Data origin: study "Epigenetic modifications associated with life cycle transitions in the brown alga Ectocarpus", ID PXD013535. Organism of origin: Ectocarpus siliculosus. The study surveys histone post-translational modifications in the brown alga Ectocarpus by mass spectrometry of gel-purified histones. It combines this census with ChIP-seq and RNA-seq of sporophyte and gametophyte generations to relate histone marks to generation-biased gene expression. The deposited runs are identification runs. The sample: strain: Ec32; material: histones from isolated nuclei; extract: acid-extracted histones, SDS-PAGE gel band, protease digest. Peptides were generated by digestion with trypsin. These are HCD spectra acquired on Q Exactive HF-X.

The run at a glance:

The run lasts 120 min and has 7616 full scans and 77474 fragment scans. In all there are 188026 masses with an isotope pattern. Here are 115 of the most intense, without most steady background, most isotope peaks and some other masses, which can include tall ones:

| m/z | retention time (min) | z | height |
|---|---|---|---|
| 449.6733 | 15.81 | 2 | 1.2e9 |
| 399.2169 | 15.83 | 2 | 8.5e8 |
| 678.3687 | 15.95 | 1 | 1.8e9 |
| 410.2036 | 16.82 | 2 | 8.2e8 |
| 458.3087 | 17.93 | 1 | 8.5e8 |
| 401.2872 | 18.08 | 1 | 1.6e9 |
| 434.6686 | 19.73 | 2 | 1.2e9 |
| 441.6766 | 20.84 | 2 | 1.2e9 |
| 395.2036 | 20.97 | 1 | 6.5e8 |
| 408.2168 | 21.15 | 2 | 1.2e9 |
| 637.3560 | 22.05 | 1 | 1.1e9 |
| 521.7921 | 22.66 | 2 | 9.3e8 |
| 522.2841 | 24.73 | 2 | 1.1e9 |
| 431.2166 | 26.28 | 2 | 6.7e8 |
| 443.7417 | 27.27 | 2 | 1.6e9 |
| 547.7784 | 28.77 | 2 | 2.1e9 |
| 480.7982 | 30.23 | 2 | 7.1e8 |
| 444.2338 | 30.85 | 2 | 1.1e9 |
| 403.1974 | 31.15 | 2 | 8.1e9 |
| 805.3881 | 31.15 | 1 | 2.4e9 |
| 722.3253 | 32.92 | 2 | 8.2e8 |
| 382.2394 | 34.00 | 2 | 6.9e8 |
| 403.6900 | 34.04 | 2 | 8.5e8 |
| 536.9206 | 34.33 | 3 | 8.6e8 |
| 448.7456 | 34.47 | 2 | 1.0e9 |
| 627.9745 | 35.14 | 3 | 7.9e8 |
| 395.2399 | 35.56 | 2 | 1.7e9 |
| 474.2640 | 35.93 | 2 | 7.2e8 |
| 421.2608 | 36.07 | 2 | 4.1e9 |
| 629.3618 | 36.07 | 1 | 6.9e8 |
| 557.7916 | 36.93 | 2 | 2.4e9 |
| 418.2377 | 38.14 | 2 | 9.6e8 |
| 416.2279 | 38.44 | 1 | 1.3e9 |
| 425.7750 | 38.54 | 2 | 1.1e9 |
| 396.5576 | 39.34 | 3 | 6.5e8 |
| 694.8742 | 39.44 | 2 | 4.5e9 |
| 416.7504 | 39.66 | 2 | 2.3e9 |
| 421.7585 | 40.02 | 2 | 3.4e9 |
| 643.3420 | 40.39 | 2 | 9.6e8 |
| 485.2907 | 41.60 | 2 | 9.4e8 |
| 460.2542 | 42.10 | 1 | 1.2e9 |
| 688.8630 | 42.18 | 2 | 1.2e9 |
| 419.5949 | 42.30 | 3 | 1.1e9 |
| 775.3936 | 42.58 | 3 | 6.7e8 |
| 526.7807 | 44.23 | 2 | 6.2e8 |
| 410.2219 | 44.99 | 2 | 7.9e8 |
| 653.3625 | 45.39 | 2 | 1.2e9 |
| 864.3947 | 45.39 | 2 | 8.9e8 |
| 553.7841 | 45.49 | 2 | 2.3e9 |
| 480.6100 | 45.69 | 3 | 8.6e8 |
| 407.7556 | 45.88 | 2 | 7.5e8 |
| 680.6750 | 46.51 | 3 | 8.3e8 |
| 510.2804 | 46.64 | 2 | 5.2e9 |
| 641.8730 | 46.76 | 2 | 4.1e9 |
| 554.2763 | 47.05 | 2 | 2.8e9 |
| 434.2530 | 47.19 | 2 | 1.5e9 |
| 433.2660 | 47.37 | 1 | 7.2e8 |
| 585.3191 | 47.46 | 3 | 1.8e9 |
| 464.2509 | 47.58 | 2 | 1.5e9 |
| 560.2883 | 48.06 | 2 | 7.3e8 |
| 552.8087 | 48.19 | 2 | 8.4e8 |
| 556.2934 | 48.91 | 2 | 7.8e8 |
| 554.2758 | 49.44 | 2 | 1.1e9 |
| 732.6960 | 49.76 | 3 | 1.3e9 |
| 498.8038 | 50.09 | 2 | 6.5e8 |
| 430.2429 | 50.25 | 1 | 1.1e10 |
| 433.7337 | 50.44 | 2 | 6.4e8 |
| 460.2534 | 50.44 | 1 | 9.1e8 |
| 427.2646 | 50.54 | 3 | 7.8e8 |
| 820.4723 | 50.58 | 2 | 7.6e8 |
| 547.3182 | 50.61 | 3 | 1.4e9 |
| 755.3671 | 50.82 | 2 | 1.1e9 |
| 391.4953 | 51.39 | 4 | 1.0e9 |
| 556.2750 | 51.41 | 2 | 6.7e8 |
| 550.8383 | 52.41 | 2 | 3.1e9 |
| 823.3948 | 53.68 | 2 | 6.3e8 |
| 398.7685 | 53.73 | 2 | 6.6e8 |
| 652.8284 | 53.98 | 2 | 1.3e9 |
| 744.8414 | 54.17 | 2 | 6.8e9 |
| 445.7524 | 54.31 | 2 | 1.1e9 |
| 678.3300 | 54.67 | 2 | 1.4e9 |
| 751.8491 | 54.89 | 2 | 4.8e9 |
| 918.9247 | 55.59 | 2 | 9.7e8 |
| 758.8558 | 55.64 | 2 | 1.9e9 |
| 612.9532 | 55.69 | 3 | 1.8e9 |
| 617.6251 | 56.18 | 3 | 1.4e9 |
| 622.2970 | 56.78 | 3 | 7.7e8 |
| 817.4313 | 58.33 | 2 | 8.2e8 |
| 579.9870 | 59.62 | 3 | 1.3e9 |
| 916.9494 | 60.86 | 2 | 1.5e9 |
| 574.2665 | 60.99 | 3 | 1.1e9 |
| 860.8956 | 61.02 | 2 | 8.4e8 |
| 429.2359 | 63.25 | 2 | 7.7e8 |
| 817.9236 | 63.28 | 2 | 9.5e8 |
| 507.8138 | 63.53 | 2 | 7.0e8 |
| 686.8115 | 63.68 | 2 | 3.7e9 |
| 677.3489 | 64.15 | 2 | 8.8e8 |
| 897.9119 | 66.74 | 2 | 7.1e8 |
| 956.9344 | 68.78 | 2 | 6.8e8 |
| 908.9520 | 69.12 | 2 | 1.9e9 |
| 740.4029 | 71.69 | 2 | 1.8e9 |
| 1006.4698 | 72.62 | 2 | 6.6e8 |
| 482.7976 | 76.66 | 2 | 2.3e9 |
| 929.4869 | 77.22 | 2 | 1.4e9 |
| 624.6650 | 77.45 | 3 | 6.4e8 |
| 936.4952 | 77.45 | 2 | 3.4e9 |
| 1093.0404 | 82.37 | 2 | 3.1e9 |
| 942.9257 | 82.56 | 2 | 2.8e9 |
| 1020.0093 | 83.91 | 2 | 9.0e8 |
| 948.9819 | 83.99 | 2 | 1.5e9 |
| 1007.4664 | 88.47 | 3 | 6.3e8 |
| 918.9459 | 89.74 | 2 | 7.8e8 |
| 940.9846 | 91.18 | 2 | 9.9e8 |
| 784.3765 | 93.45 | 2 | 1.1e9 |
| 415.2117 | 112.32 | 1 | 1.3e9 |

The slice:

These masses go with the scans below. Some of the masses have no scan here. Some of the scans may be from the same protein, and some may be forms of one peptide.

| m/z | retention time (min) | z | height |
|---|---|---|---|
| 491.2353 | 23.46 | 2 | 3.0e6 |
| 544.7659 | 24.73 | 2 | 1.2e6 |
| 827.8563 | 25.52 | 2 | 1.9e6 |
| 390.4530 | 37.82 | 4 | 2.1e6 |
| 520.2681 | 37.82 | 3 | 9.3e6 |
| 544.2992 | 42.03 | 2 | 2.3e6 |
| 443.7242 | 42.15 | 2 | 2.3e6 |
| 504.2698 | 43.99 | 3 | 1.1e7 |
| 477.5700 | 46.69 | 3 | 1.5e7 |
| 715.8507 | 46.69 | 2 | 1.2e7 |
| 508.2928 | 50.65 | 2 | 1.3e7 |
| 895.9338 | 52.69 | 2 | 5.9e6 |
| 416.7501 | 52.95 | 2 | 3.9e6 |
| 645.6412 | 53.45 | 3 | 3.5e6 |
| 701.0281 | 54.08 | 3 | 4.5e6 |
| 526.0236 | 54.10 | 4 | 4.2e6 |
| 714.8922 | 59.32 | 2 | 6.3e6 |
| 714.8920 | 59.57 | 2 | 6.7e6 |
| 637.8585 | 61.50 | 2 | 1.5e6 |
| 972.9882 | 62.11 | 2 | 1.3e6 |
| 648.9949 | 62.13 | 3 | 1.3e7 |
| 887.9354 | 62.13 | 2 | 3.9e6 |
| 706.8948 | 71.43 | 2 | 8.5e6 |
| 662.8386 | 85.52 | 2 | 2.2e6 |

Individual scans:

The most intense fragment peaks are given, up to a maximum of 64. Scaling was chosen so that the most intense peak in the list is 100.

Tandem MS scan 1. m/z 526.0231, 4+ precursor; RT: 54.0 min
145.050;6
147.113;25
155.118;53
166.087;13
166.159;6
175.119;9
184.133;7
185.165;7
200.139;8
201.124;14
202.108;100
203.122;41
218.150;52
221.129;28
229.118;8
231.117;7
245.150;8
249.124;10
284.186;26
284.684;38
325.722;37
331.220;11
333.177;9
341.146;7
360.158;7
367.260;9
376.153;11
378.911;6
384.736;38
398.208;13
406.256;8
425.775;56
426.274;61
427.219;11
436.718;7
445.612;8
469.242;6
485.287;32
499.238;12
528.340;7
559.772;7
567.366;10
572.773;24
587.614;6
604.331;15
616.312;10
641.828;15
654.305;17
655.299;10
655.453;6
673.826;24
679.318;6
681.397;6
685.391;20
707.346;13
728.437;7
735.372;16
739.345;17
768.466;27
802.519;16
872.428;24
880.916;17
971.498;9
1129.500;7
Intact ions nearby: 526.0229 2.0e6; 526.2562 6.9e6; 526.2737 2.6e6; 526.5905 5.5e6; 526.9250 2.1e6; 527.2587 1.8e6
Ion assignments: 175.119 -> y1, 185.165 -> a2, 331.220 -> y2, 398.208 -> y6^2, 499.238 -> y8^2, 572.773 -> y9^2, 587.614 -> y15^3, 654.305 -> y10^2, 679.318 -> y5-NH3, 681.397 -> b7, 880.916 -> y15^2
Interpretation: VLKPGGELYFSDVYSDRR (90%)
Source protein: Arsenite methyltransferase (Esi_0180_0016, D7FNT5)
Further peaks fit a co-eluting peptide: VMDLM(ox)VHMATVDAK, 3+, precursor 526.26. Ions: 147.113 -> y1, 218.150 -> y2, 231.117 -> b2, 333.177 -> y3, 604.331 -> y6, 735.372 -> y7, 872.428 -> y8, 971.498 -> y9

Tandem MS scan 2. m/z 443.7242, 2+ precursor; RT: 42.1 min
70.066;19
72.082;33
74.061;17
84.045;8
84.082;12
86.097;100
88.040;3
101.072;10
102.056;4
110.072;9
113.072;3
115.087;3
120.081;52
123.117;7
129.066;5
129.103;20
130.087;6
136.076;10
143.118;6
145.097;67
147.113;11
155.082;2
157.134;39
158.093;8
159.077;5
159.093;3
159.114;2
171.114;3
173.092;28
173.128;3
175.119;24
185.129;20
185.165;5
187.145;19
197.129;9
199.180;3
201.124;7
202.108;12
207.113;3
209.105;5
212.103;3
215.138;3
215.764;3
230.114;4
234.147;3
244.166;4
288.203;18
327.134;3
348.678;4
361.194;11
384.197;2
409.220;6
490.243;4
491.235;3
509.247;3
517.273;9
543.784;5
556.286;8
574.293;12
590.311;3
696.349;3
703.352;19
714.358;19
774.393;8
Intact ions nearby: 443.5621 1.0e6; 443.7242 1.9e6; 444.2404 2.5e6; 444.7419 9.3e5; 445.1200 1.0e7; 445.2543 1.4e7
Ion assignments: 74.061 -> a1, 120.081 -> immonium F, 145.097 -> a2, 155.082 -> b2-H2O, 158.093 -> y1-NH3, 173.092 -> b2, 175.119 -> y1, 212.103 -> b3-H2O, 230.114 -> b3, 348.678 -> y6-H2O^2, 384.197 -> y7-H2O^2, 409.220 -> y3, 556.286 -> y4, 696.349 -> y6-H2O, 714.358 -> y6
Interpretation: TAGTFSFR (99%)
Source protein: Endo-1,3-beta-glucanase N-terminal, family GH16 (Esi_0263_0033, D7FU25)

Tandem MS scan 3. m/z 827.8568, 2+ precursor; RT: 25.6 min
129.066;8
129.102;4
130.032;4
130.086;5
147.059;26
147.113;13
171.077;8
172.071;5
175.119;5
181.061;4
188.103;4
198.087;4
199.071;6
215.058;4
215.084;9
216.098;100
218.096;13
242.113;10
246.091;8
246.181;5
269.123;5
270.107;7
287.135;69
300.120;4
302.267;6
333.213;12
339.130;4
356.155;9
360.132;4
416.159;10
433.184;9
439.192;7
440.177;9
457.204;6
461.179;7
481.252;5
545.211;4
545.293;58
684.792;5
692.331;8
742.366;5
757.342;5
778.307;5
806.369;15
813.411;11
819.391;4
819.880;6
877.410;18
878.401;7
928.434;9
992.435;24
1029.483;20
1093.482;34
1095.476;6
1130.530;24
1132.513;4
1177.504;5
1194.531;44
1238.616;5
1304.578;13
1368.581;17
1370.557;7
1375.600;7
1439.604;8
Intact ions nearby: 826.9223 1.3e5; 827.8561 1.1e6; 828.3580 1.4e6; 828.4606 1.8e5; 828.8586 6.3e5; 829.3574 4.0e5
Ion assignments: 129.102 -> y1-H2O, 130.086 -> y1-NH3, 147.113 -> y1, 188.103 -> a2, 198.087 -> b2-H2O, 199.071 -> b2-NH3, 216.098 -> b2, 218.096 -> internal AC(pam)-CO, 246.091 -> internal AC(pam), 246.181 -> y2, 269.123 -> b3-H2O, 270.107 -> b3-NH3, 287.135 -> b3, 300.120 -> internal PDS, 333.213 -> y3, 360.132 -> internal NAC(pam), 433.184 -> a4, 461.179 -> b4, 545.293 -> y5, 684.792 -> y12^2, 692.331 -> y6, 778.307 -> b7, 806.369 -> y7, 813.411 -> y8-CH4SO, 877.410 -> y8, 928.434 -> y9-CH4SO, 992.435 -> y9, 1029.483 -> y10-CH4SO, 1093.482 -> y10, 1130.530 -> y11-CH4SO, 1177.504 -> y11-NH3, 1194.531 -> y11, 1304.578 -> y12-CH4SO, 1368.581 -> y12, 1439.604 -> y13
Interpretation: TNAC(pam)TTDANM(ox)PDSVK (90%)
Source protein: Arsenite methyltransferase (Esi_0180_0016, D7FNT5)

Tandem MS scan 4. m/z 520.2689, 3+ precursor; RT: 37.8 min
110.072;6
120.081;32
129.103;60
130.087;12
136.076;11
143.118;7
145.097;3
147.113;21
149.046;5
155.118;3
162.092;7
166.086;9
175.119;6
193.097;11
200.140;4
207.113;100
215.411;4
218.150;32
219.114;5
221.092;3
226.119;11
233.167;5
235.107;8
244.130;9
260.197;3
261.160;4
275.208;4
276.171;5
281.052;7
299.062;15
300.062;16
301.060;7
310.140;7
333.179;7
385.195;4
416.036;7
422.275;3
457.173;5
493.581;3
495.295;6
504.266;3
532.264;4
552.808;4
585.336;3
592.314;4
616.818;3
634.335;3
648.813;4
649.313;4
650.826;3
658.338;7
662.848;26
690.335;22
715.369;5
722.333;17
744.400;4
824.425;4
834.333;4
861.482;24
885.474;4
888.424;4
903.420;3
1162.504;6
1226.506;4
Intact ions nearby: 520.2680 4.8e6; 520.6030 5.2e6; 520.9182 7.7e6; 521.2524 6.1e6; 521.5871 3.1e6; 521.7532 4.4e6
Ion assignments: 120.081 -> immonium F, 129.103 -> y1-H2O, 130.087 -> y1-NH3, 136.076 -> immonium Y, 147.113 -> y1, 207.113 -> a2, 235.107 -> b2, 275.208 -> y2, 422.275 -> y3, 495.295 -> y8^2, 552.808 -> y9^2, 634.335 -> y10^2, 662.848 -> y11^2, 861.482 -> y7
Interpretation: SFGYDKPNVEFKK (99%)
Source protein: Arsenite methyltransferase (Esi_0180_0016, D7FNT5)

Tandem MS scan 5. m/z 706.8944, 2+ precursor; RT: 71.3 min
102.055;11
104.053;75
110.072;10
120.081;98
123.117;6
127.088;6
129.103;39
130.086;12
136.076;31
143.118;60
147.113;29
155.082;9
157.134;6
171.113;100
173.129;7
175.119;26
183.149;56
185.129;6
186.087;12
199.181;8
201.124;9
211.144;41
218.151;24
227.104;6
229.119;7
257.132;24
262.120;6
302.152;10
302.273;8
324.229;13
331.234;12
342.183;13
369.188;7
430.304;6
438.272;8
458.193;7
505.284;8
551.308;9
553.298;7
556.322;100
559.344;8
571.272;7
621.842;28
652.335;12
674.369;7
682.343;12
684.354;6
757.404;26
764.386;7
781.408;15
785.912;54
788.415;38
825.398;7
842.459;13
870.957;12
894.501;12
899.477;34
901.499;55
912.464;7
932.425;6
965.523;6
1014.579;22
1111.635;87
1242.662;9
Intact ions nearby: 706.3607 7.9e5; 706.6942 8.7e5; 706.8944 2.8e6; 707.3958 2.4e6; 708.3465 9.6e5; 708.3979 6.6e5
Ion assignments: 102.055 -> immonium E, 104.053 -> immonium M, 129.103 -> y1-H2O, 130.086 -> y1-NH3, 143.118 -> a2, 147.113 -> y1, 157.134 -> internal IA-CO, 171.113 -> b2, 183.149 -> internal PL-CO, 185.129 -> internal IA, 201.124 -> y2-NH3, 211.144 -> internal PL, 218.151 -> y2, 229.119 -> internal EV, 302.152 -> b3, 324.229 -> internal PLL, 331.234 -> y3, 342.183 -> internal MPL, 430.304 -> y4, 438.272 -> internal PLLN, 553.298 -> internal PLLND, 556.322 -> y10^2, 559.344 -> y5, 621.842 -> y11^2, 674.369 -> y6, 682.343 -> internal PLLNDE, 788.415 -> y7, 901.499 -> y8, 1014.579 -> y9, 1111.635 -> y10
Interpretation: AVMPLLNDEVIAK (99%)
Source protein: Arsenite methyltransferase (Esi_0180_0016, D7FNT5)

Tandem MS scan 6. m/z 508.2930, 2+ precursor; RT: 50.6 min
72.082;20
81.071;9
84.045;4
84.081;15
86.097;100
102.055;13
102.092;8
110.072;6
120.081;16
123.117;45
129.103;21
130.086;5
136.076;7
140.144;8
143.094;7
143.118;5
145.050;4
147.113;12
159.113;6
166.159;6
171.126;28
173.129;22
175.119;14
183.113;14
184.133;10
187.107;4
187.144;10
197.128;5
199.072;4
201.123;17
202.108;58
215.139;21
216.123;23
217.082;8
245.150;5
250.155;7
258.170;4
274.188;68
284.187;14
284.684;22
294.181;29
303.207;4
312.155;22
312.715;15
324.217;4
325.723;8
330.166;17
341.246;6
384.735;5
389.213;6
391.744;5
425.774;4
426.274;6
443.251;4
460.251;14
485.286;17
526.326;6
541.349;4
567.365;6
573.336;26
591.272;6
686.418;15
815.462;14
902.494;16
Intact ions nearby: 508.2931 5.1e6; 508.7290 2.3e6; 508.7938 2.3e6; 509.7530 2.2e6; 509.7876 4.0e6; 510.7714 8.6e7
Ion assignments: 72.082 -> immonium V, 84.045 -> immonium E-H2O, 86.097 -> immonium L/I, 102.055 -> immonium E, 173.129 -> a2, 175.119 -> y1, 183.113 -> b2-H2O, 201.123 -> b2, 312.155 -> b3-H2O, 330.166 -> b3, 443.251 -> b4, 460.251 -> y4, 573.336 -> y5, 686.418 -> y6, 815.462 -> y7
Interpretation: TVELISPTR (98%)
Source protein: Enoyl-CoA hydratase (Esi_0009_0196, D8LTV0)

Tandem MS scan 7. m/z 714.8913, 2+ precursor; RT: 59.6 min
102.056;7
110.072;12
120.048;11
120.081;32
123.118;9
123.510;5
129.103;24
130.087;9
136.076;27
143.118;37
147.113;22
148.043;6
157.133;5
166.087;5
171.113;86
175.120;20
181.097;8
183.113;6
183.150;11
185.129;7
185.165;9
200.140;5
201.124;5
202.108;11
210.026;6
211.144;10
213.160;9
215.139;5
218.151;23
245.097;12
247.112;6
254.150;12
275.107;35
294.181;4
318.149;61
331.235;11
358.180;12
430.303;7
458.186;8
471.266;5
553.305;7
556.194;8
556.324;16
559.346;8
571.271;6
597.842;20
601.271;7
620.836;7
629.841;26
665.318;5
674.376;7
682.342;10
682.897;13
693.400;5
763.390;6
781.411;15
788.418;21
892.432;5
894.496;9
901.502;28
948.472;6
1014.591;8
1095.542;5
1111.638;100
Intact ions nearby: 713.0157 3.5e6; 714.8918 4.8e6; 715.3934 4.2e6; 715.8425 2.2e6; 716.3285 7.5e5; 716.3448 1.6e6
Relative to scan 5, the neutral mass is about 15.99 Da heavier. Recurring here: that scan's y4, y5, y6, y7, y8, y9, y10 and y10^2. Moved by the same mass, divided by the ion's charge: that scan's b3 to 318.149, y11^2 to 629.841.
Ion assignments: 102.056 -> immonium E, 129.103 -> y1-H2O, 130.087 -> y1-NH3, 143.118 -> a2, 147.113 -> y1, 157.133 -> internal IA-CO, 171.113 -> b2, 183.150 -> internal PL-CO, 185.129 -> internal IA, 185.165 -> internal VI-CO, 200.140 -> y2-H2O, 201.124 -> y2-NH3, 211.144 -> internal PL, 213.160 -> internal VI, 218.151 -> y2, 245.097 -> internal M(ox)P, 247.112 -> internal VM(ox), 254.150 -> b3-CH4SO, 318.149 -> b3, 331.235 -> y3, 358.180 -> internal M(ox)PL, 430.303 -> y4, 458.186 -> internal NDEV, 471.266 -> internal M(ox)PLL, 556.324 -> y10^2, 559.346 -> y5, 597.842 -> y11-CH4SO^2, 620.836 -> y11-H2O^2, 629.841 -> y11^2, 674.376 -> y6, 682.342 -> internal PLLNDE, 682.897 -> precursor-CH4SO^2, 788.418 -> y7, 901.502 -> y8, 1014.591 -> y9, 1111.638 -> y10
Interpretation: AVM(ox)PLLNDEVIAK (99%)
Source protein: Arsenite methyltransferase (Esi_0180_0016, D7FNT5)

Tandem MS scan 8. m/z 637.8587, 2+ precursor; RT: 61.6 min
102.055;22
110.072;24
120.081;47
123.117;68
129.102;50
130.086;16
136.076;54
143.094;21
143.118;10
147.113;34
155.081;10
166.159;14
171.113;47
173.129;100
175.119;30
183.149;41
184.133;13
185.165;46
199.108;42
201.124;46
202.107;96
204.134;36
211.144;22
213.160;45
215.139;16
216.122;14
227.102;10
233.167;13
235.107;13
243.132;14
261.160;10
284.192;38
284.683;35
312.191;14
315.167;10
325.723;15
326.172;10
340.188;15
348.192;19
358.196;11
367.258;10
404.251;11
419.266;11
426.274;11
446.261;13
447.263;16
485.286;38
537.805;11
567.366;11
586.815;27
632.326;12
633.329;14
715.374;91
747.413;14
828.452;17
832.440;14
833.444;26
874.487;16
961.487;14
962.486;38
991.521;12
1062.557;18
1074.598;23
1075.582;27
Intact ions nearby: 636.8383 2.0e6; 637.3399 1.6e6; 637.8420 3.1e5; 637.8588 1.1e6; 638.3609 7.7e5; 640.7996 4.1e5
Ion assignments: 102.055 -> immonium E, 136.076 -> immonium Y, 175.119 -> y1, 185.165 -> a2, 213.160 -> b2, 315.167 -> internal GGSL, 348.192 -> internal LAY, 419.266 -> a4, 447.263 -> b4, 715.374 -> y7, 828.452 -> y8, 991.521 -> y9, 1062.557 -> y10
Interpretation: VLAYLPGGSLER (90%)
Source protein: Uncharacterized protein (Esi_0014_0080, D8LEV7)

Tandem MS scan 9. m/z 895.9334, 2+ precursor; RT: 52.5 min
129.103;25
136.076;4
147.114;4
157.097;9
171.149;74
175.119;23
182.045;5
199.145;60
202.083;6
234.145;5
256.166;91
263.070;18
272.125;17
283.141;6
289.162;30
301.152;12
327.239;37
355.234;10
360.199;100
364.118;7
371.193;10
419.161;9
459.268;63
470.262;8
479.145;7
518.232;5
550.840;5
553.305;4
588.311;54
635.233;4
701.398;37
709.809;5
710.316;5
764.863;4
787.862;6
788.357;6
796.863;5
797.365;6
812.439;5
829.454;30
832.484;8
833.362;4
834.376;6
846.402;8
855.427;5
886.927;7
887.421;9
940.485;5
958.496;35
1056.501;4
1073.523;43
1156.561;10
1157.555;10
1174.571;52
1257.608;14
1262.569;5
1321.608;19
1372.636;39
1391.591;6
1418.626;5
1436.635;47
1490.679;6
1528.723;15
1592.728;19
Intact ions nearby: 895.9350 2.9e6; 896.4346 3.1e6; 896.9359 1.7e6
Ion assignments: 129.103 -> internal VG-CO, 157.097 -> internal VG, 171.149 -> a2, 175.119 -> y1, 199.145 -> b2, 256.166 -> b3, 263.070 -> internal DM(ox), 272.125 -> internal GVD, 289.162 -> y2, 327.239 -> a4, 355.234 -> b4, 360.199 -> y3, 364.118 -> internal DM(ox)T, 371.193 -> internal EQL, 419.161 -> internal GVDM(ox), 459.268 -> y4, 470.262 -> b5, 479.145 -> internal DM(ox)TD, 588.311 -> y5, 701.398 -> y6, 709.809 -> y12-H2O^2, 710.316 -> y12-H2O^2 isotope, 764.863 -> y14-CH4SO^2, 787.862 -> y14-H2O^2, 788.357 -> y14-NH3^2, 796.863 -> y14^2, 797.365 -> y14^2 isotope, 829.454 -> y7, 846.402 -> y15^2, 886.927 -> precursor-H2O^2, 887.421 -> precursor-NH3^2, 940.485 -> y8-H2O, 958.496 -> y8, 1056.501 -> y9-NH3, 1073.523 -> y9, 1156.561 -> y10-H2O, 1157.555 -> y10-NH3, 1174.571 -> y10, 1257.608 -> y11-CH4SO, 1321.608 -> y11, 1372.636 -> y12-CH4SO, 1418.626 -> y12-H2O, 1436.635 -> y12, 1528.723 -> y14-CH4SO, 1592.728 -> y14
Interpretation: VVGVDM(ox)TDEQLEVANR (99%)
Source protein: Arsenite methyltransferase (Esi_0180_0016, D7FNT5)

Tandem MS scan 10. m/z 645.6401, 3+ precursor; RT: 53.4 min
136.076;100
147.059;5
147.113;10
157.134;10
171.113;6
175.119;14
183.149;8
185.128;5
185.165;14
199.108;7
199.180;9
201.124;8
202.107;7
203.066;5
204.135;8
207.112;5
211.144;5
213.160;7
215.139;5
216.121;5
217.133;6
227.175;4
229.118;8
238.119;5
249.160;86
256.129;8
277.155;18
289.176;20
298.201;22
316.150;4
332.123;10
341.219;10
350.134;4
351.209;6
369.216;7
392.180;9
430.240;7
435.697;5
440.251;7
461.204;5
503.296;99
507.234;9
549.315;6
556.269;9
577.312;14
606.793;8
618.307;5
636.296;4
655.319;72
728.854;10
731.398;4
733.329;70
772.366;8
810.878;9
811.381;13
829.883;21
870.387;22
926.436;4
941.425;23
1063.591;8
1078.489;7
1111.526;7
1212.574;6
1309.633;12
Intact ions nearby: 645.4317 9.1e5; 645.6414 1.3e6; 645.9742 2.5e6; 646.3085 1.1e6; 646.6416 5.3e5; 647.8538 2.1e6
Ion assignments: 136.076 -> immonium Y, 157.134 -> internal IA-CO, 171.113 -> internal GI, 175.119 -> y1, 185.128 -> internal IA, 199.108 -> internal PT, 201.124 -> internal ID-CO, 203.066 -> internal DS, 229.118 -> internal ID, 238.119 -> internal PTG-H2O, 249.160 -> a2, 256.129 -> internal PTG, 277.155 -> b2, 316.150 -> internal IDS, 332.123 -> internal DSF-H2O, 350.134 -> internal DSF, 392.180 -> b3, 435.697 -> y7^2, 440.251 -> internal PTGIA, 461.204 -> b4-H2O, 507.234 -> y4, 556.269 -> y10^2, 577.312 -> internal PTGIAH, 606.793 -> y11^2, 655.319 -> y12^2, 728.854 -> y13^2, 733.329 -> y6, 772.366 -> y14^2, 829.883 -> y15^2, 870.387 -> y7, 941.425 -> y8, 1111.526 -> y10, 1212.574 -> y11, 1309.633 -> y12
Interpretation: YIDSFPTGIAHPEGC(pam)TR (70%); or something unlisted (30%)
Source protein: Uncharacterized protein (Esi_0048_0051, D7G2M0), if the peptide is right

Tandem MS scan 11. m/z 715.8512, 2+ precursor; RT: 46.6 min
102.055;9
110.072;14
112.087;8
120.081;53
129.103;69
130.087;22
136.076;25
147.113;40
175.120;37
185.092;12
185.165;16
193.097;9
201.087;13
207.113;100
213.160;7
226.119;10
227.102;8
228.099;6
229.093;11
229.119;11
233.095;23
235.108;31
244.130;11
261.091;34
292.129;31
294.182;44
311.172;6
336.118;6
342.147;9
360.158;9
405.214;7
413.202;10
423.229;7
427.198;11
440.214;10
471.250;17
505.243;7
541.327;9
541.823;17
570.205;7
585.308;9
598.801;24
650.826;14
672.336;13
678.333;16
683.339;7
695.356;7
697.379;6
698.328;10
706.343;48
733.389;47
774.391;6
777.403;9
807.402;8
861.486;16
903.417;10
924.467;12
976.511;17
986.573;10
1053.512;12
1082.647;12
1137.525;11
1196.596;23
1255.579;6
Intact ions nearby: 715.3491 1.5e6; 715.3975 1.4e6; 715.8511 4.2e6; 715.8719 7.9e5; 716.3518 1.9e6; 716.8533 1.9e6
Compared with scan 4, the neutral mass is about 128.10 Da lighter. Recurring here: scan 4's b2 and y1. Shifted by that mass, divided by the ion's charge: that scan's y3 to 294.182 (y2 here), y7 to 733.389 (y6 here), y11^2 to 598.801 (y10^2 here).
Ion assignments: 102.055 -> immonium E, 120.081 -> immonium F, 129.103 -> y1-H2O, 130.087 -> y1-NH3, 136.076 -> immonium Y, 147.113 -> y1, 207.113 -> a2, 229.119 -> internal VE, 235.108 -> b2, 244.130 -> internal DK, 292.129 -> b3, 294.182 -> y2, 311.172 -> internal PNV, 336.118 -> internal GYD, 405.214 -> y3-H2O, 423.229 -> y3, 440.214 -> internal PNVE, 598.801 -> y10^2, 672.336 -> y11^2, 733.389 -> y6, 861.486 -> y7, 976.511 -> y8, 1137.525 -> b10, 1196.596 -> y10
Interpretation: SFGYDKPNVEFK (99%)
Source protein: Arsenite methyltransferase (Esi_0180_0016, D7FNT5)

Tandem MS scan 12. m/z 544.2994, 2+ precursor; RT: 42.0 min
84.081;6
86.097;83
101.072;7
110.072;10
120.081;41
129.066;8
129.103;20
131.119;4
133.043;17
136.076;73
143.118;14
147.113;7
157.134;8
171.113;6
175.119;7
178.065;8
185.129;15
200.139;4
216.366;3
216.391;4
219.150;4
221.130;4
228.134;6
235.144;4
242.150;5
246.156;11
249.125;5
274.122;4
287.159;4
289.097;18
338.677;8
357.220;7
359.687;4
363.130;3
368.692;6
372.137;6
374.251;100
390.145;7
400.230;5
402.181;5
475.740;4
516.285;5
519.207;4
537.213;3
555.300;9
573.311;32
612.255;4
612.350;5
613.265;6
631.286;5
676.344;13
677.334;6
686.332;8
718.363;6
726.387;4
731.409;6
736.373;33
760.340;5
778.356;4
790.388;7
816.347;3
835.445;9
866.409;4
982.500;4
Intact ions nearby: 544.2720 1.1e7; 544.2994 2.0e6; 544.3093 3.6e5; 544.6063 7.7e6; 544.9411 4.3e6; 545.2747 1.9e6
Ion assignments: 86.097 -> immonium L/I, 157.134 -> a2, 175.119 -> y1, 185.129 -> b2, 246.156 -> y2, 338.677 -> y6^2, 612.350 -> y6-CH4SO, 676.344 -> y6, 726.387 -> y7-CH4SO, 790.388 -> y7
Interpretation: IAINPVM(ox)SAR (65%); or something unlisted (35%)
Source protein: Endo-1,3-beta-glucanase N-terminal, family GH16 (Esi_0263_0033, D7FU25), if the peptide is right

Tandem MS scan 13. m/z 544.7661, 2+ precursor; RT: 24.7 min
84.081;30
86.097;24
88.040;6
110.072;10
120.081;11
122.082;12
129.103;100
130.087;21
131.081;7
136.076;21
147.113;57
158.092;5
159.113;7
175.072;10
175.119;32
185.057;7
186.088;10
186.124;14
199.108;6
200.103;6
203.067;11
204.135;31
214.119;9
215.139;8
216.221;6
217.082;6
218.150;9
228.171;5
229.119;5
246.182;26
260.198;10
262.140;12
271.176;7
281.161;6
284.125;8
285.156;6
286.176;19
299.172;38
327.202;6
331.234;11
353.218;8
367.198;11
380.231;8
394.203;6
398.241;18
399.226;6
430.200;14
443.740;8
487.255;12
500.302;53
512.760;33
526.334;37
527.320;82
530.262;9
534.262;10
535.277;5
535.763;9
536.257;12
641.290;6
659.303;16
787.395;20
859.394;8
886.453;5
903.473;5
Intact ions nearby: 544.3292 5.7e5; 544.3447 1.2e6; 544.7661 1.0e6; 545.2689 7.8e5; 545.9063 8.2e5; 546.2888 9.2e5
Ion assignments: 84.081 -> immonium K-NH3, 88.040 -> a1, 129.103 -> y1-H2O, 130.087 -> y1-NH3, 136.076 -> immonium Y, 147.113 -> y1, 175.072 -> a2, 185.057 -> b2-H2O, 186.124 -> y2-H2O, 203.067 -> b2, 204.135 -> y2, 284.125 -> b3-H2O, 367.198 -> y3, 394.203 -> y6^2, 443.740 -> y7^2, 487.255 -> y8^2, 530.262 -> y4, 535.763 -> precursor-H2O^2, 536.257 -> precursor-NH3^2, 641.290 -> y5-H2O, 659.303 -> y5, 787.395 -> y6
Interpretation: DSVKEYYGK (99%)
Source protein: Arsenite methyltransferase (Esi_0180_0016, D7FNT5)

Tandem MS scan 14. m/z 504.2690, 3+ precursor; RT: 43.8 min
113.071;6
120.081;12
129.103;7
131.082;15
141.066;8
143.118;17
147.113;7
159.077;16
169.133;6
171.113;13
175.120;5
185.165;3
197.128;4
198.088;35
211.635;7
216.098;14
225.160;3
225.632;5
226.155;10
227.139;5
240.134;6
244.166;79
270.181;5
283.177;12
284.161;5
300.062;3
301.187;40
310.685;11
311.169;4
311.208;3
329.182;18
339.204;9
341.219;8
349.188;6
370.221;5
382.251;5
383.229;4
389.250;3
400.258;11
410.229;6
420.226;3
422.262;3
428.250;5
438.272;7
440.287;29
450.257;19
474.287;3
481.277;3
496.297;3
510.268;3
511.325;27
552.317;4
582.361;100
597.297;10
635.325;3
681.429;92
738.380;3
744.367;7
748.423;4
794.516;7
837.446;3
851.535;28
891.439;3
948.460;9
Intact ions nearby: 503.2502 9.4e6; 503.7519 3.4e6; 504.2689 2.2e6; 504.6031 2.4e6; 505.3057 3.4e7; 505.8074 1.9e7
Ion assignments: 120.081 -> immonium F, 175.120 -> y1, 225.632 -> b4^2, 310.685 -> b6^2, 422.262 -> a4, 450.257 -> b4, 510.268 -> y4, 597.297 -> y5, 744.367 -> y6, 891.439 -> y7, 948.460 -> y8
Interpretation: RVGHIGFFSATYR (90%)
Source protein: Arsenite methyltransferase (Esi_0180_0016, D7FNT5)

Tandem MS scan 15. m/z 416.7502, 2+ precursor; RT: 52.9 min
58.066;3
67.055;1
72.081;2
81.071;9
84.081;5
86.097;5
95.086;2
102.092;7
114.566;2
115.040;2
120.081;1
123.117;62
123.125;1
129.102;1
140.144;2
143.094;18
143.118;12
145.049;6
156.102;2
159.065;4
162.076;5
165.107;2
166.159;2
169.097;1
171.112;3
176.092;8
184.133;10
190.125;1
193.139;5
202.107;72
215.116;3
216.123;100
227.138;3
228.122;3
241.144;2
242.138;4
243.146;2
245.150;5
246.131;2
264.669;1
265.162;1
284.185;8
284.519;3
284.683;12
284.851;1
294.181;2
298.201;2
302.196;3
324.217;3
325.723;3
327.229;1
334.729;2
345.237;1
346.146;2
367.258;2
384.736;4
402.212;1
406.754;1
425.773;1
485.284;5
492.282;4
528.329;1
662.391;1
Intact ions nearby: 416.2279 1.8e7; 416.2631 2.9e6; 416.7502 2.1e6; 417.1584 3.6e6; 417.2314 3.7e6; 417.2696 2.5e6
Ion assignments: 72.081 -> immonium V, 84.081 -> immonium K-NH3, 86.097 -> immonium L/I, 120.081 -> immonium F, 129.102 -> y1-H2O, 143.118 -> a2, 171.112 -> b2, 294.181 -> y2, 492.282 -> y4, 662.391 -> y6
Interpretation: GIAVPTFK (90%)
Source protein: Uncharacterized protein (Esi_0048_0051, D7G2M0)

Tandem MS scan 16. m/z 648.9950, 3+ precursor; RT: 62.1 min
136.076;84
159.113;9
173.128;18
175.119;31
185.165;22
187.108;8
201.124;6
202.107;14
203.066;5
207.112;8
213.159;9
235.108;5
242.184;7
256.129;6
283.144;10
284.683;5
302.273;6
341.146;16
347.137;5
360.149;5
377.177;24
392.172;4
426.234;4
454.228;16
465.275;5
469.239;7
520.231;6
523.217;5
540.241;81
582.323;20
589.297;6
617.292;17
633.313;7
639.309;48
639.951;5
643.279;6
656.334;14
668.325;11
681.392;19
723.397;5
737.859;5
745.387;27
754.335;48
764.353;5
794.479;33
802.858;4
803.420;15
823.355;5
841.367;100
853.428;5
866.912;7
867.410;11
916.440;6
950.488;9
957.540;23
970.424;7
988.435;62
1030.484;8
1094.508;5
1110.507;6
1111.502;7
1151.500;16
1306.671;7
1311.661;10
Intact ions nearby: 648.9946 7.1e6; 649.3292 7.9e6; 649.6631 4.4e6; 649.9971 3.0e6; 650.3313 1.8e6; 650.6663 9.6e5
Relative to scan 1, this peptide measures about 156.10 Da lighter. The peaks in common include scan 1's b7 and y1. Moved by the same mass, divided by the ion's charge: that scan's y15^2 to 802.858 (y14^2 here).
Ion assignments: 136.076 -> immonium Y, 175.119 -> y1, 185.165 -> a2, 203.066 -> internal SD, 207.112 -> internal FS-CO, 213.159 -> b2, 235.108 -> internal FS, 242.184 -> internal LK, 341.146 -> internal PGGE, 360.149 -> y3-NH3, 377.177 -> y3, 454.228 -> internal PGGEL, 523.217 -> y4-NH3, 540.241 -> y4, 617.292 -> internal PGGELY, 639.309 -> y5, 681.392 -> b7, 754.335 -> y6, 794.479 -> b8, 802.858 -> y14^2, 823.355 -> y7-H2O, 841.367 -> y7, 866.912 -> y15^2, 867.410 -> y15^2 isotope, 957.540 -> b9, 970.424 -> y8-H2O, 988.435 -> y8, 1151.500 -> y9, 1306.671 -> b12
Interpretation: VLKPGGELYFSDVYSDR (99%)
Source protein: Arsenite methyltransferase (Esi_0180_0016, D7FNT5)

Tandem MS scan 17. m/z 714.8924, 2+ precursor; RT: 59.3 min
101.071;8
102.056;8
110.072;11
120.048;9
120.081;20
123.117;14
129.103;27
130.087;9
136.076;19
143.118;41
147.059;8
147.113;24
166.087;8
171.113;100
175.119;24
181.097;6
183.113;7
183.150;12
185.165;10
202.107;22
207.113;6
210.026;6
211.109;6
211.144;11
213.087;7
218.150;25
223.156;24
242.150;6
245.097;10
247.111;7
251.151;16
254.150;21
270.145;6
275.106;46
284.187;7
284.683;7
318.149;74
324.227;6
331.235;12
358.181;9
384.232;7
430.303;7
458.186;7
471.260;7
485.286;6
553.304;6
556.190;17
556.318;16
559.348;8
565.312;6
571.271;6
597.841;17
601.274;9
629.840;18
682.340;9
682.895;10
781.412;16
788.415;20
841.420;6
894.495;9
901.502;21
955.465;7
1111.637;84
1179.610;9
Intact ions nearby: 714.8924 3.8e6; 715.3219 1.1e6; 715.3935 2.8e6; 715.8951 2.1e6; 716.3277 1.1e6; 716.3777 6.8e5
The same precursor as scan 7 and at about the same time. Recurring here: that scan's y3, y4, y5, y7, y8, y10, y10^2 and y11^2.
Ion assignments: 102.056 -> immonium E, 129.103 -> y1-H2O, 130.087 -> y1-NH3, 143.118 -> a2, 147.113 -> y1, 171.113 -> b2, 183.150 -> internal PL-CO, 211.144 -> internal PL, 218.150 -> y2, 245.097 -> internal M(ox)P, 247.111 -> internal VM(ox), 254.150 -> b3-CH4SO, 318.149 -> b3, 324.227 -> internal PLL, 331.235 -> y3, 358.181 -> internal M(ox)PL, 430.303 -> y4, 458.186 -> internal NDEV, 556.318 -> y10^2, 559.348 -> y5, 597.841 -> y11-CH4SO^2, 629.840 -> y11^2, 682.340 -> internal PLLNDE, 682.895 -> precursor-CH4SO^2, 788.415 -> y7, 901.502 -> y8, 1111.637 -> y10
Interpretation: AVM(ox)PLLNDEVIAK (99%)
Source protein: Arsenite methyltransferase (Esi_0180_0016, D7FNT5)

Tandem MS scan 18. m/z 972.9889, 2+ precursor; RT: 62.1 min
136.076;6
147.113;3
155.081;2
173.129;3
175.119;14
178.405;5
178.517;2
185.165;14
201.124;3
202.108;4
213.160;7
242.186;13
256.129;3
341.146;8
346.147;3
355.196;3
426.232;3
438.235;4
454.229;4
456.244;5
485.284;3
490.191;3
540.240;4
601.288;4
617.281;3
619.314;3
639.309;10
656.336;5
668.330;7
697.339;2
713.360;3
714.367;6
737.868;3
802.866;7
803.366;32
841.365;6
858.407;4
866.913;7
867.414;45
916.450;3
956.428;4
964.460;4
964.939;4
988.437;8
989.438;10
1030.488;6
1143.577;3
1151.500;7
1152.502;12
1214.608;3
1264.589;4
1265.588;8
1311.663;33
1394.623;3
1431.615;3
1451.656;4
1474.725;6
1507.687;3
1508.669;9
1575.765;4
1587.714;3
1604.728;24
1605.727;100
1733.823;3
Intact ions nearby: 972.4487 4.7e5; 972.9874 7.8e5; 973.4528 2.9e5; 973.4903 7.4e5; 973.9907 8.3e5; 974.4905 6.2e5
Same neutral mass as scan 16, in a different charge state and at about the same time. Recurring here: that scan's y1, y4, y5, y7, y8, y9, y14^2 and y15^2.
Ion assignments: 136.076 -> immonium Y, 175.119 -> y1, 185.165 -> a2, 213.160 -> b2, 341.146 -> internal PGGE, 454.229 -> internal PGGEL, 540.240 -> y4, 639.309 -> y5, 802.866 -> y14^2, 841.365 -> y7, 858.407 -> y15-NH3^2, 866.913 -> y15^2, 988.437 -> y8, 989.438 -> y8 isotope, 1151.500 -> y9, 1264.589 -> y10, 1604.728 -> y14
Interpretation: VLKPGGELYFSDVYSDR (99%)
Source protein: Arsenite methyltransferase (Esi_0180_0016, D7FNT5)

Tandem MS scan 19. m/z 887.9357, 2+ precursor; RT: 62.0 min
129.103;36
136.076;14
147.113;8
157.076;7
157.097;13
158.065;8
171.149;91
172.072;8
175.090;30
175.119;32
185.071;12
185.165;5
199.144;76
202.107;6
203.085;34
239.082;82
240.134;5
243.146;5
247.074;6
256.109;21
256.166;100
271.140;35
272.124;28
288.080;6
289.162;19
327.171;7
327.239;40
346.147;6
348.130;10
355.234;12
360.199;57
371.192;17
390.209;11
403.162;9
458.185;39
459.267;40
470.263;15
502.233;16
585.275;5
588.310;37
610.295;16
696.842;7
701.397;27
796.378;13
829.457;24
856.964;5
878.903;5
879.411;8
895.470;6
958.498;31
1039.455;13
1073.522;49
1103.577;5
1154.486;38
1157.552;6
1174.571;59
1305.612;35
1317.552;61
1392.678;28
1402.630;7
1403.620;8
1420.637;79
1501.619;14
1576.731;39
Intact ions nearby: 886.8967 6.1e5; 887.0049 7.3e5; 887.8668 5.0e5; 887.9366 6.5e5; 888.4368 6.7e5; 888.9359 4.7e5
Relative to scan 9, the neutral mass is about 16.00 Da lighter. Recurring here: scan 9's y3, y4, y5, y6, y7, y8, y9 and y10. Moved by the same mass: that scan's y11 to 1305.612, y12 to 1420.637, y14 to 1576.731.
Ion assignments: 129.103 -> internal VG-CO, 157.097 -> internal VG, 171.149 -> a2, 175.119 -> y1, 199.144 -> b2, 247.074 -> internal DM, 256.166 -> b3, 272.124 -> internal GVD, 289.162 -> y2, 327.239 -> a4, 355.234 -> b4, 360.199 -> y3, 371.192 -> internal EQL, 403.162 -> internal GVDM, 459.267 -> y4, 470.263 -> b5, 588.310 -> y5, 701.397 -> y6, 829.457 -> y7, 958.498 -> y8, 1073.522 -> y9, 1157.552 -> y10-NH3, 1174.571 -> y10, 1305.612 -> y11, 1402.630 -> y12-H2O, 1403.620 -> y12-NH3, 1420.637 -> y12, 1576.731 -> y14
Interpretation: VVGVDMTDEQLEVANR (99%)
Source protein: Arsenite methyltransferase (Esi_0180_0016, D7FNT5)

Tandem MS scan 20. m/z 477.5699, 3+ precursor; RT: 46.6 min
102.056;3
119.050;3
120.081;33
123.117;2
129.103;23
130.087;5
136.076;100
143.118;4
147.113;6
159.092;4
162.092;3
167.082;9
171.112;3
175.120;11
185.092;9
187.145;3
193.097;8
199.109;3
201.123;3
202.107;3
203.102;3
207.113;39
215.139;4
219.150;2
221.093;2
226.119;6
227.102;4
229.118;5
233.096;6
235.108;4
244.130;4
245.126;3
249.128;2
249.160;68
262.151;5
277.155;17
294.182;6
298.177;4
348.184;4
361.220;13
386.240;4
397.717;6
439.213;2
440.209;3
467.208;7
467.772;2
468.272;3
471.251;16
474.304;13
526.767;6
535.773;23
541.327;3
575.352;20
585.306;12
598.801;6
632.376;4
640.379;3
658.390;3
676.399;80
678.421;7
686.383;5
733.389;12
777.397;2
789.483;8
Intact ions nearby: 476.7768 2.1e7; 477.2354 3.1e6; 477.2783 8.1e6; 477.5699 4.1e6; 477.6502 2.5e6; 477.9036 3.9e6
Same neutral mass as scan 11, in a different charge state and at about the same time. Recurring here: that scan's b2, y1, y2, y6 and y10^2.
Ion assignments: 102.056 -> immonium E, 120.081 -> immonium F, 129.103 -> y1-H2O, 130.087 -> y1-NH3, 136.076 -> immonium Y, 147.113 -> y1, 207.113 -> a2, 235.108 -> b2, 277.155 -> y2-NH3, 294.182 -> y2, 598.801 -> y10^2, 733.389 -> y6
Interpretation: SFGYDKPNVEFK (90%)
Source protein: Arsenite methyltransferase (Esi_0180_0016, D7FNT5)
Further peaks fit a co-eluting peptide: YLTTLVSR, 2+, precursor 476.78. Ions: 175.120 -> y1, 262.151 -> y2, 361.220 -> y3, 474.304 -> y4, 575.352 -> y5, 676.399 -> y6, 789.483 -> y7

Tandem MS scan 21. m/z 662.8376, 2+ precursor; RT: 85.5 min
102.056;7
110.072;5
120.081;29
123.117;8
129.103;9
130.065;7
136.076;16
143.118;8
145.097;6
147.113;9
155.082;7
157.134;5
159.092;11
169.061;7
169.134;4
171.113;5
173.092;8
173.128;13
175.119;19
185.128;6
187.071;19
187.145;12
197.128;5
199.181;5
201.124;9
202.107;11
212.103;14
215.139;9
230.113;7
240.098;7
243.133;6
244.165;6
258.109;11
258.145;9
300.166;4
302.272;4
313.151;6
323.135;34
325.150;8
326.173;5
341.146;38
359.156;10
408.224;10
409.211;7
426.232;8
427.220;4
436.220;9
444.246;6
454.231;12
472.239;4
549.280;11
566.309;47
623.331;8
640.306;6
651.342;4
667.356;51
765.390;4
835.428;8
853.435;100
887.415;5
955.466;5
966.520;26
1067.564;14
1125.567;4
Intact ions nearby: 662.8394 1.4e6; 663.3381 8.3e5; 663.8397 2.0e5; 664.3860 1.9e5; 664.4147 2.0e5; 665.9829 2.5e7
Ion assignments: 102.056 -> a1, 120.081 -> immonium F, 145.097 -> internal AT-CO, 155.082 -> internal AT-H2O, 159.092 -> immonium W, 169.061 -> b2-H2O, 173.092 -> internal AT, 175.119 -> y1, 187.071 -> b2, 187.145 -> internal TL-CO, 197.128 -> internal TL-H2O, 215.139 -> internal TL, 230.113 -> a3, 240.098 -> b3-H2O, 258.109 -> b3, 341.146 -> b4-H2O, 359.156 -> b4, 427.220 -> y6^2, 444.246 -> a5, 454.231 -> b5-H2O, 472.239 -> b5, 549.280 -> y4-NH3, 566.309 -> y4, 640.306 -> b6-H2O, 667.356 -> y5, 835.428 -> y6-H2O, 853.435 -> y6, 966.520 -> y7, 1067.564 -> y8
Interpretation: EGATLWTPFFR (99%)
Source protein: Enoyl-CoA hydratase (Esi_0009_0196, D8LTV0)

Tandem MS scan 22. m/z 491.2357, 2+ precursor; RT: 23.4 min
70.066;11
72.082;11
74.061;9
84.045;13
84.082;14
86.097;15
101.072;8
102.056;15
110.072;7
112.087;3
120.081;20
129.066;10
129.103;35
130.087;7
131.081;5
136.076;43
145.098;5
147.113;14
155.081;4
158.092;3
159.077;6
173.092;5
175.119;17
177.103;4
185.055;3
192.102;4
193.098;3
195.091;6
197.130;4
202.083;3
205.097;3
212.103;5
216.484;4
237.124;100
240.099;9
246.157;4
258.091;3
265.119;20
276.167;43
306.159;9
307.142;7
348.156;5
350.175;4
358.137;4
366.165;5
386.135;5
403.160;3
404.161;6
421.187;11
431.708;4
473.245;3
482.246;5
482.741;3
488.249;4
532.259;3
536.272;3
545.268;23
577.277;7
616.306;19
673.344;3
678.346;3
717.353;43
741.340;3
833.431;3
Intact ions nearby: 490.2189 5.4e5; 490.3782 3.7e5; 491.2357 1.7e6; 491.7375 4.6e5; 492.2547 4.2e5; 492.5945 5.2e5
Ion assignments: 70.066 -> immonium P, 74.061 -> a1, 101.072 -> internal AG-CO, 112.087 -> immonium R-NH3, 129.066 -> internal AG, 136.076 -> immonium Y, 145.098 -> internal TA-CO, 155.081 -> internal GP, 158.092 -> y1-NH3, 173.092 -> internal TA, 175.119 -> y1, 237.124 -> a2, 265.119 -> b2, 276.167 -> y2, 348.156 -> b3-H2O, 350.175 -> y7-H2O^2, 366.165 -> b3, 431.708 -> y8-H2O^2, 488.249 -> y4, 545.268 -> y5, 616.306 -> y6, 717.353 -> y7
Interpretation: TYTAGPDTR (99%)
Source protein: Uncharacterized protein (Esi_0048_0051, D7G2M0)

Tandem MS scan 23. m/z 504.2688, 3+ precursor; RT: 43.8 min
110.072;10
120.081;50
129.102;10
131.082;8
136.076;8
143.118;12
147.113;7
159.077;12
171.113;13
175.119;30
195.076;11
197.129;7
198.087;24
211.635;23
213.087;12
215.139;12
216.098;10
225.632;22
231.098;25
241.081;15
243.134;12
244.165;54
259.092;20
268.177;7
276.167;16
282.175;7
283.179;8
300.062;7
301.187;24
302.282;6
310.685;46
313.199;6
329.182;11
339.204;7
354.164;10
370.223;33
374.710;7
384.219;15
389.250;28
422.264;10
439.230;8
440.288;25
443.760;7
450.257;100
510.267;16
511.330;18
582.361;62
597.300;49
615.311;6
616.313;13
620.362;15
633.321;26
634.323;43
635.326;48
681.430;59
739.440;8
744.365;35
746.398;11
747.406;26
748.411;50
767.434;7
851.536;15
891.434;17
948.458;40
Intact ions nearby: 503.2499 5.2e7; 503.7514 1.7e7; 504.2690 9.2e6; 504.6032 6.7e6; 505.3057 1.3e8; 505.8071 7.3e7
The same precursor as scan 14 and at about the same time. Recurring here: scan 14's b4^2, b6^2, y1, y4, y5, y6, y7 and y8.
Ion assignments: 110.072 -> immonium H, 120.081 -> immonium F, 136.076 -> immonium Y, 175.119 -> y1, 225.632 -> b4^2, 282.175 -> b5^2, 310.685 -> b6^2, 313.199 -> b3, 384.219 -> b7^2, 422.264 -> a4, 439.230 -> y3, 450.257 -> b4, 510.267 -> y4, 597.300 -> y5, 620.362 -> b6, 739.440 -> a7, 744.365 -> y6, 767.434 -> b7, 891.434 -> y7, 948.458 -> y8
Interpretation: RVGHIGFFSATYR (99%)
Source protein: Arsenite methyltransferase (Esi_0180_0016, D7FNT5)

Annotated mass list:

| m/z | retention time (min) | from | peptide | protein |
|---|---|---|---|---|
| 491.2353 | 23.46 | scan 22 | TYTAGPDTR | Uncharacterized protein (D7G2M0) |
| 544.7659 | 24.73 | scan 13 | DSVKEYYGK | Arsenite methyltransferase (D7FNT5) |
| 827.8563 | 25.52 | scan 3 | TNAC(pam)TTDANM(ox)PDSVK | Arsenite methyltransferase (D7FNT5) |
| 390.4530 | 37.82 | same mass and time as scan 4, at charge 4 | SFGYDKPNVEFKK | Arsenite methyltransferase (D7FNT5) |
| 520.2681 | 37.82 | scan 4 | SFGYDKPNVEFKK | Arsenite methyltransferase (D7FNT5) |
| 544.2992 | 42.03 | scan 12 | IAINPVM(ox)SAR (uncertain) | Endo-1,3-beta-glucanase N-terminal, family GH16 (D7FU25), if the peptide is right |
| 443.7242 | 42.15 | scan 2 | TAGTFSFR | Endo-1,3-beta-glucanase N-terminal, family GH16 (D7FU25) |
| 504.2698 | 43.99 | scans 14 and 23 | RVGHIGFFSATYR | Arsenite methyltransferase (D7FNT5) |
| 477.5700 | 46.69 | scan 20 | SFGYDKPNVEFK | Arsenite methyltransferase (D7FNT5) |
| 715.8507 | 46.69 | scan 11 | SFGYDKPNVEFK | Arsenite methyltransferase (D7FNT5) |
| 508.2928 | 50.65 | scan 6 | TVELISPTR | Enoyl-CoA hydratase (D8LTV0) |
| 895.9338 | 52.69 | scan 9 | VVGVDM(ox)TDEQLEVANR | Arsenite methyltransferase (D7FNT5) |
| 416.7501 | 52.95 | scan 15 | GIAVPTFK | Uncharacterized protein (D7G2M0) |
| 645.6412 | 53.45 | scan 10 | YIDSFPTGIAHPEGC(pam)TR (uncertain) | Uncharacterized protein (D7G2M0), if the peptide is right |
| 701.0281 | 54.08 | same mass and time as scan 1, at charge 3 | VLKPGGELYFSDVYSDRR | Arsenite methyltransferase (D7FNT5) |
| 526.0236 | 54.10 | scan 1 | VLKPGGELYFSDVYSDRR | Arsenite methyltransferase (D7FNT5) |
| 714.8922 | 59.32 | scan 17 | AVM(ox)PLLNDEVIAK | Arsenite methyltransferase (D7FNT5) |
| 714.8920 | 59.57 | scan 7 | AVM(ox)PLLNDEVIAK | Arsenite methyltransferase (D7FNT5) |
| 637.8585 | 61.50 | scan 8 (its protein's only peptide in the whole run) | VLAYLPGGSLER | Uncharacterized protein (D8LEV7) (rests on one peptide) |
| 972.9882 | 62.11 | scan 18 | VLKPGGELYFSDVYSDR | Arsenite methyltransferase (D7FNT5) |
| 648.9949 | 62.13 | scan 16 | VLKPGGELYFSDVYSDR | Arsenite methyltransferase (D7FNT5) |
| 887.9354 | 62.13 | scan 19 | VVGVDMTDEQLEVANR | Arsenite methyltransferase (D7FNT5) |
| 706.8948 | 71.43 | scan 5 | AVMPLLNDEVIAK | Arsenite methyltransferase (D7FNT5) |
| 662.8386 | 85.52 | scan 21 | EGATLWTPFFR | Enoyl-CoA hydratase (D8LTV0) |

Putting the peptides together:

- Scans 1, 3, 4, 5, 7, 9, 11, 13, 14, 16, 17, 18, 19, 20 and 23: 9 peptides of Arsenite methyltransferase (Esi_0180_0016, D7FNT5). These scans cover residues 80-88, 98-125, 166-181, 189-201, 242-259 and 314-326 of its 439 residues.
- Scans 6 and 21: 2 peptides of Enoyl-CoA hydratase (Esi_0009_0196, D8LTV0). These scans cover residues 47-55 and 240-250 of its 380 residues.
- Scans 15 and 22: 2 peptides of Uncharacterized protein (Esi_0048_0051, D7G2M0). These scans cover residues 73-81 and 107-114 of its 130 residues. Scan 10 may belong here too.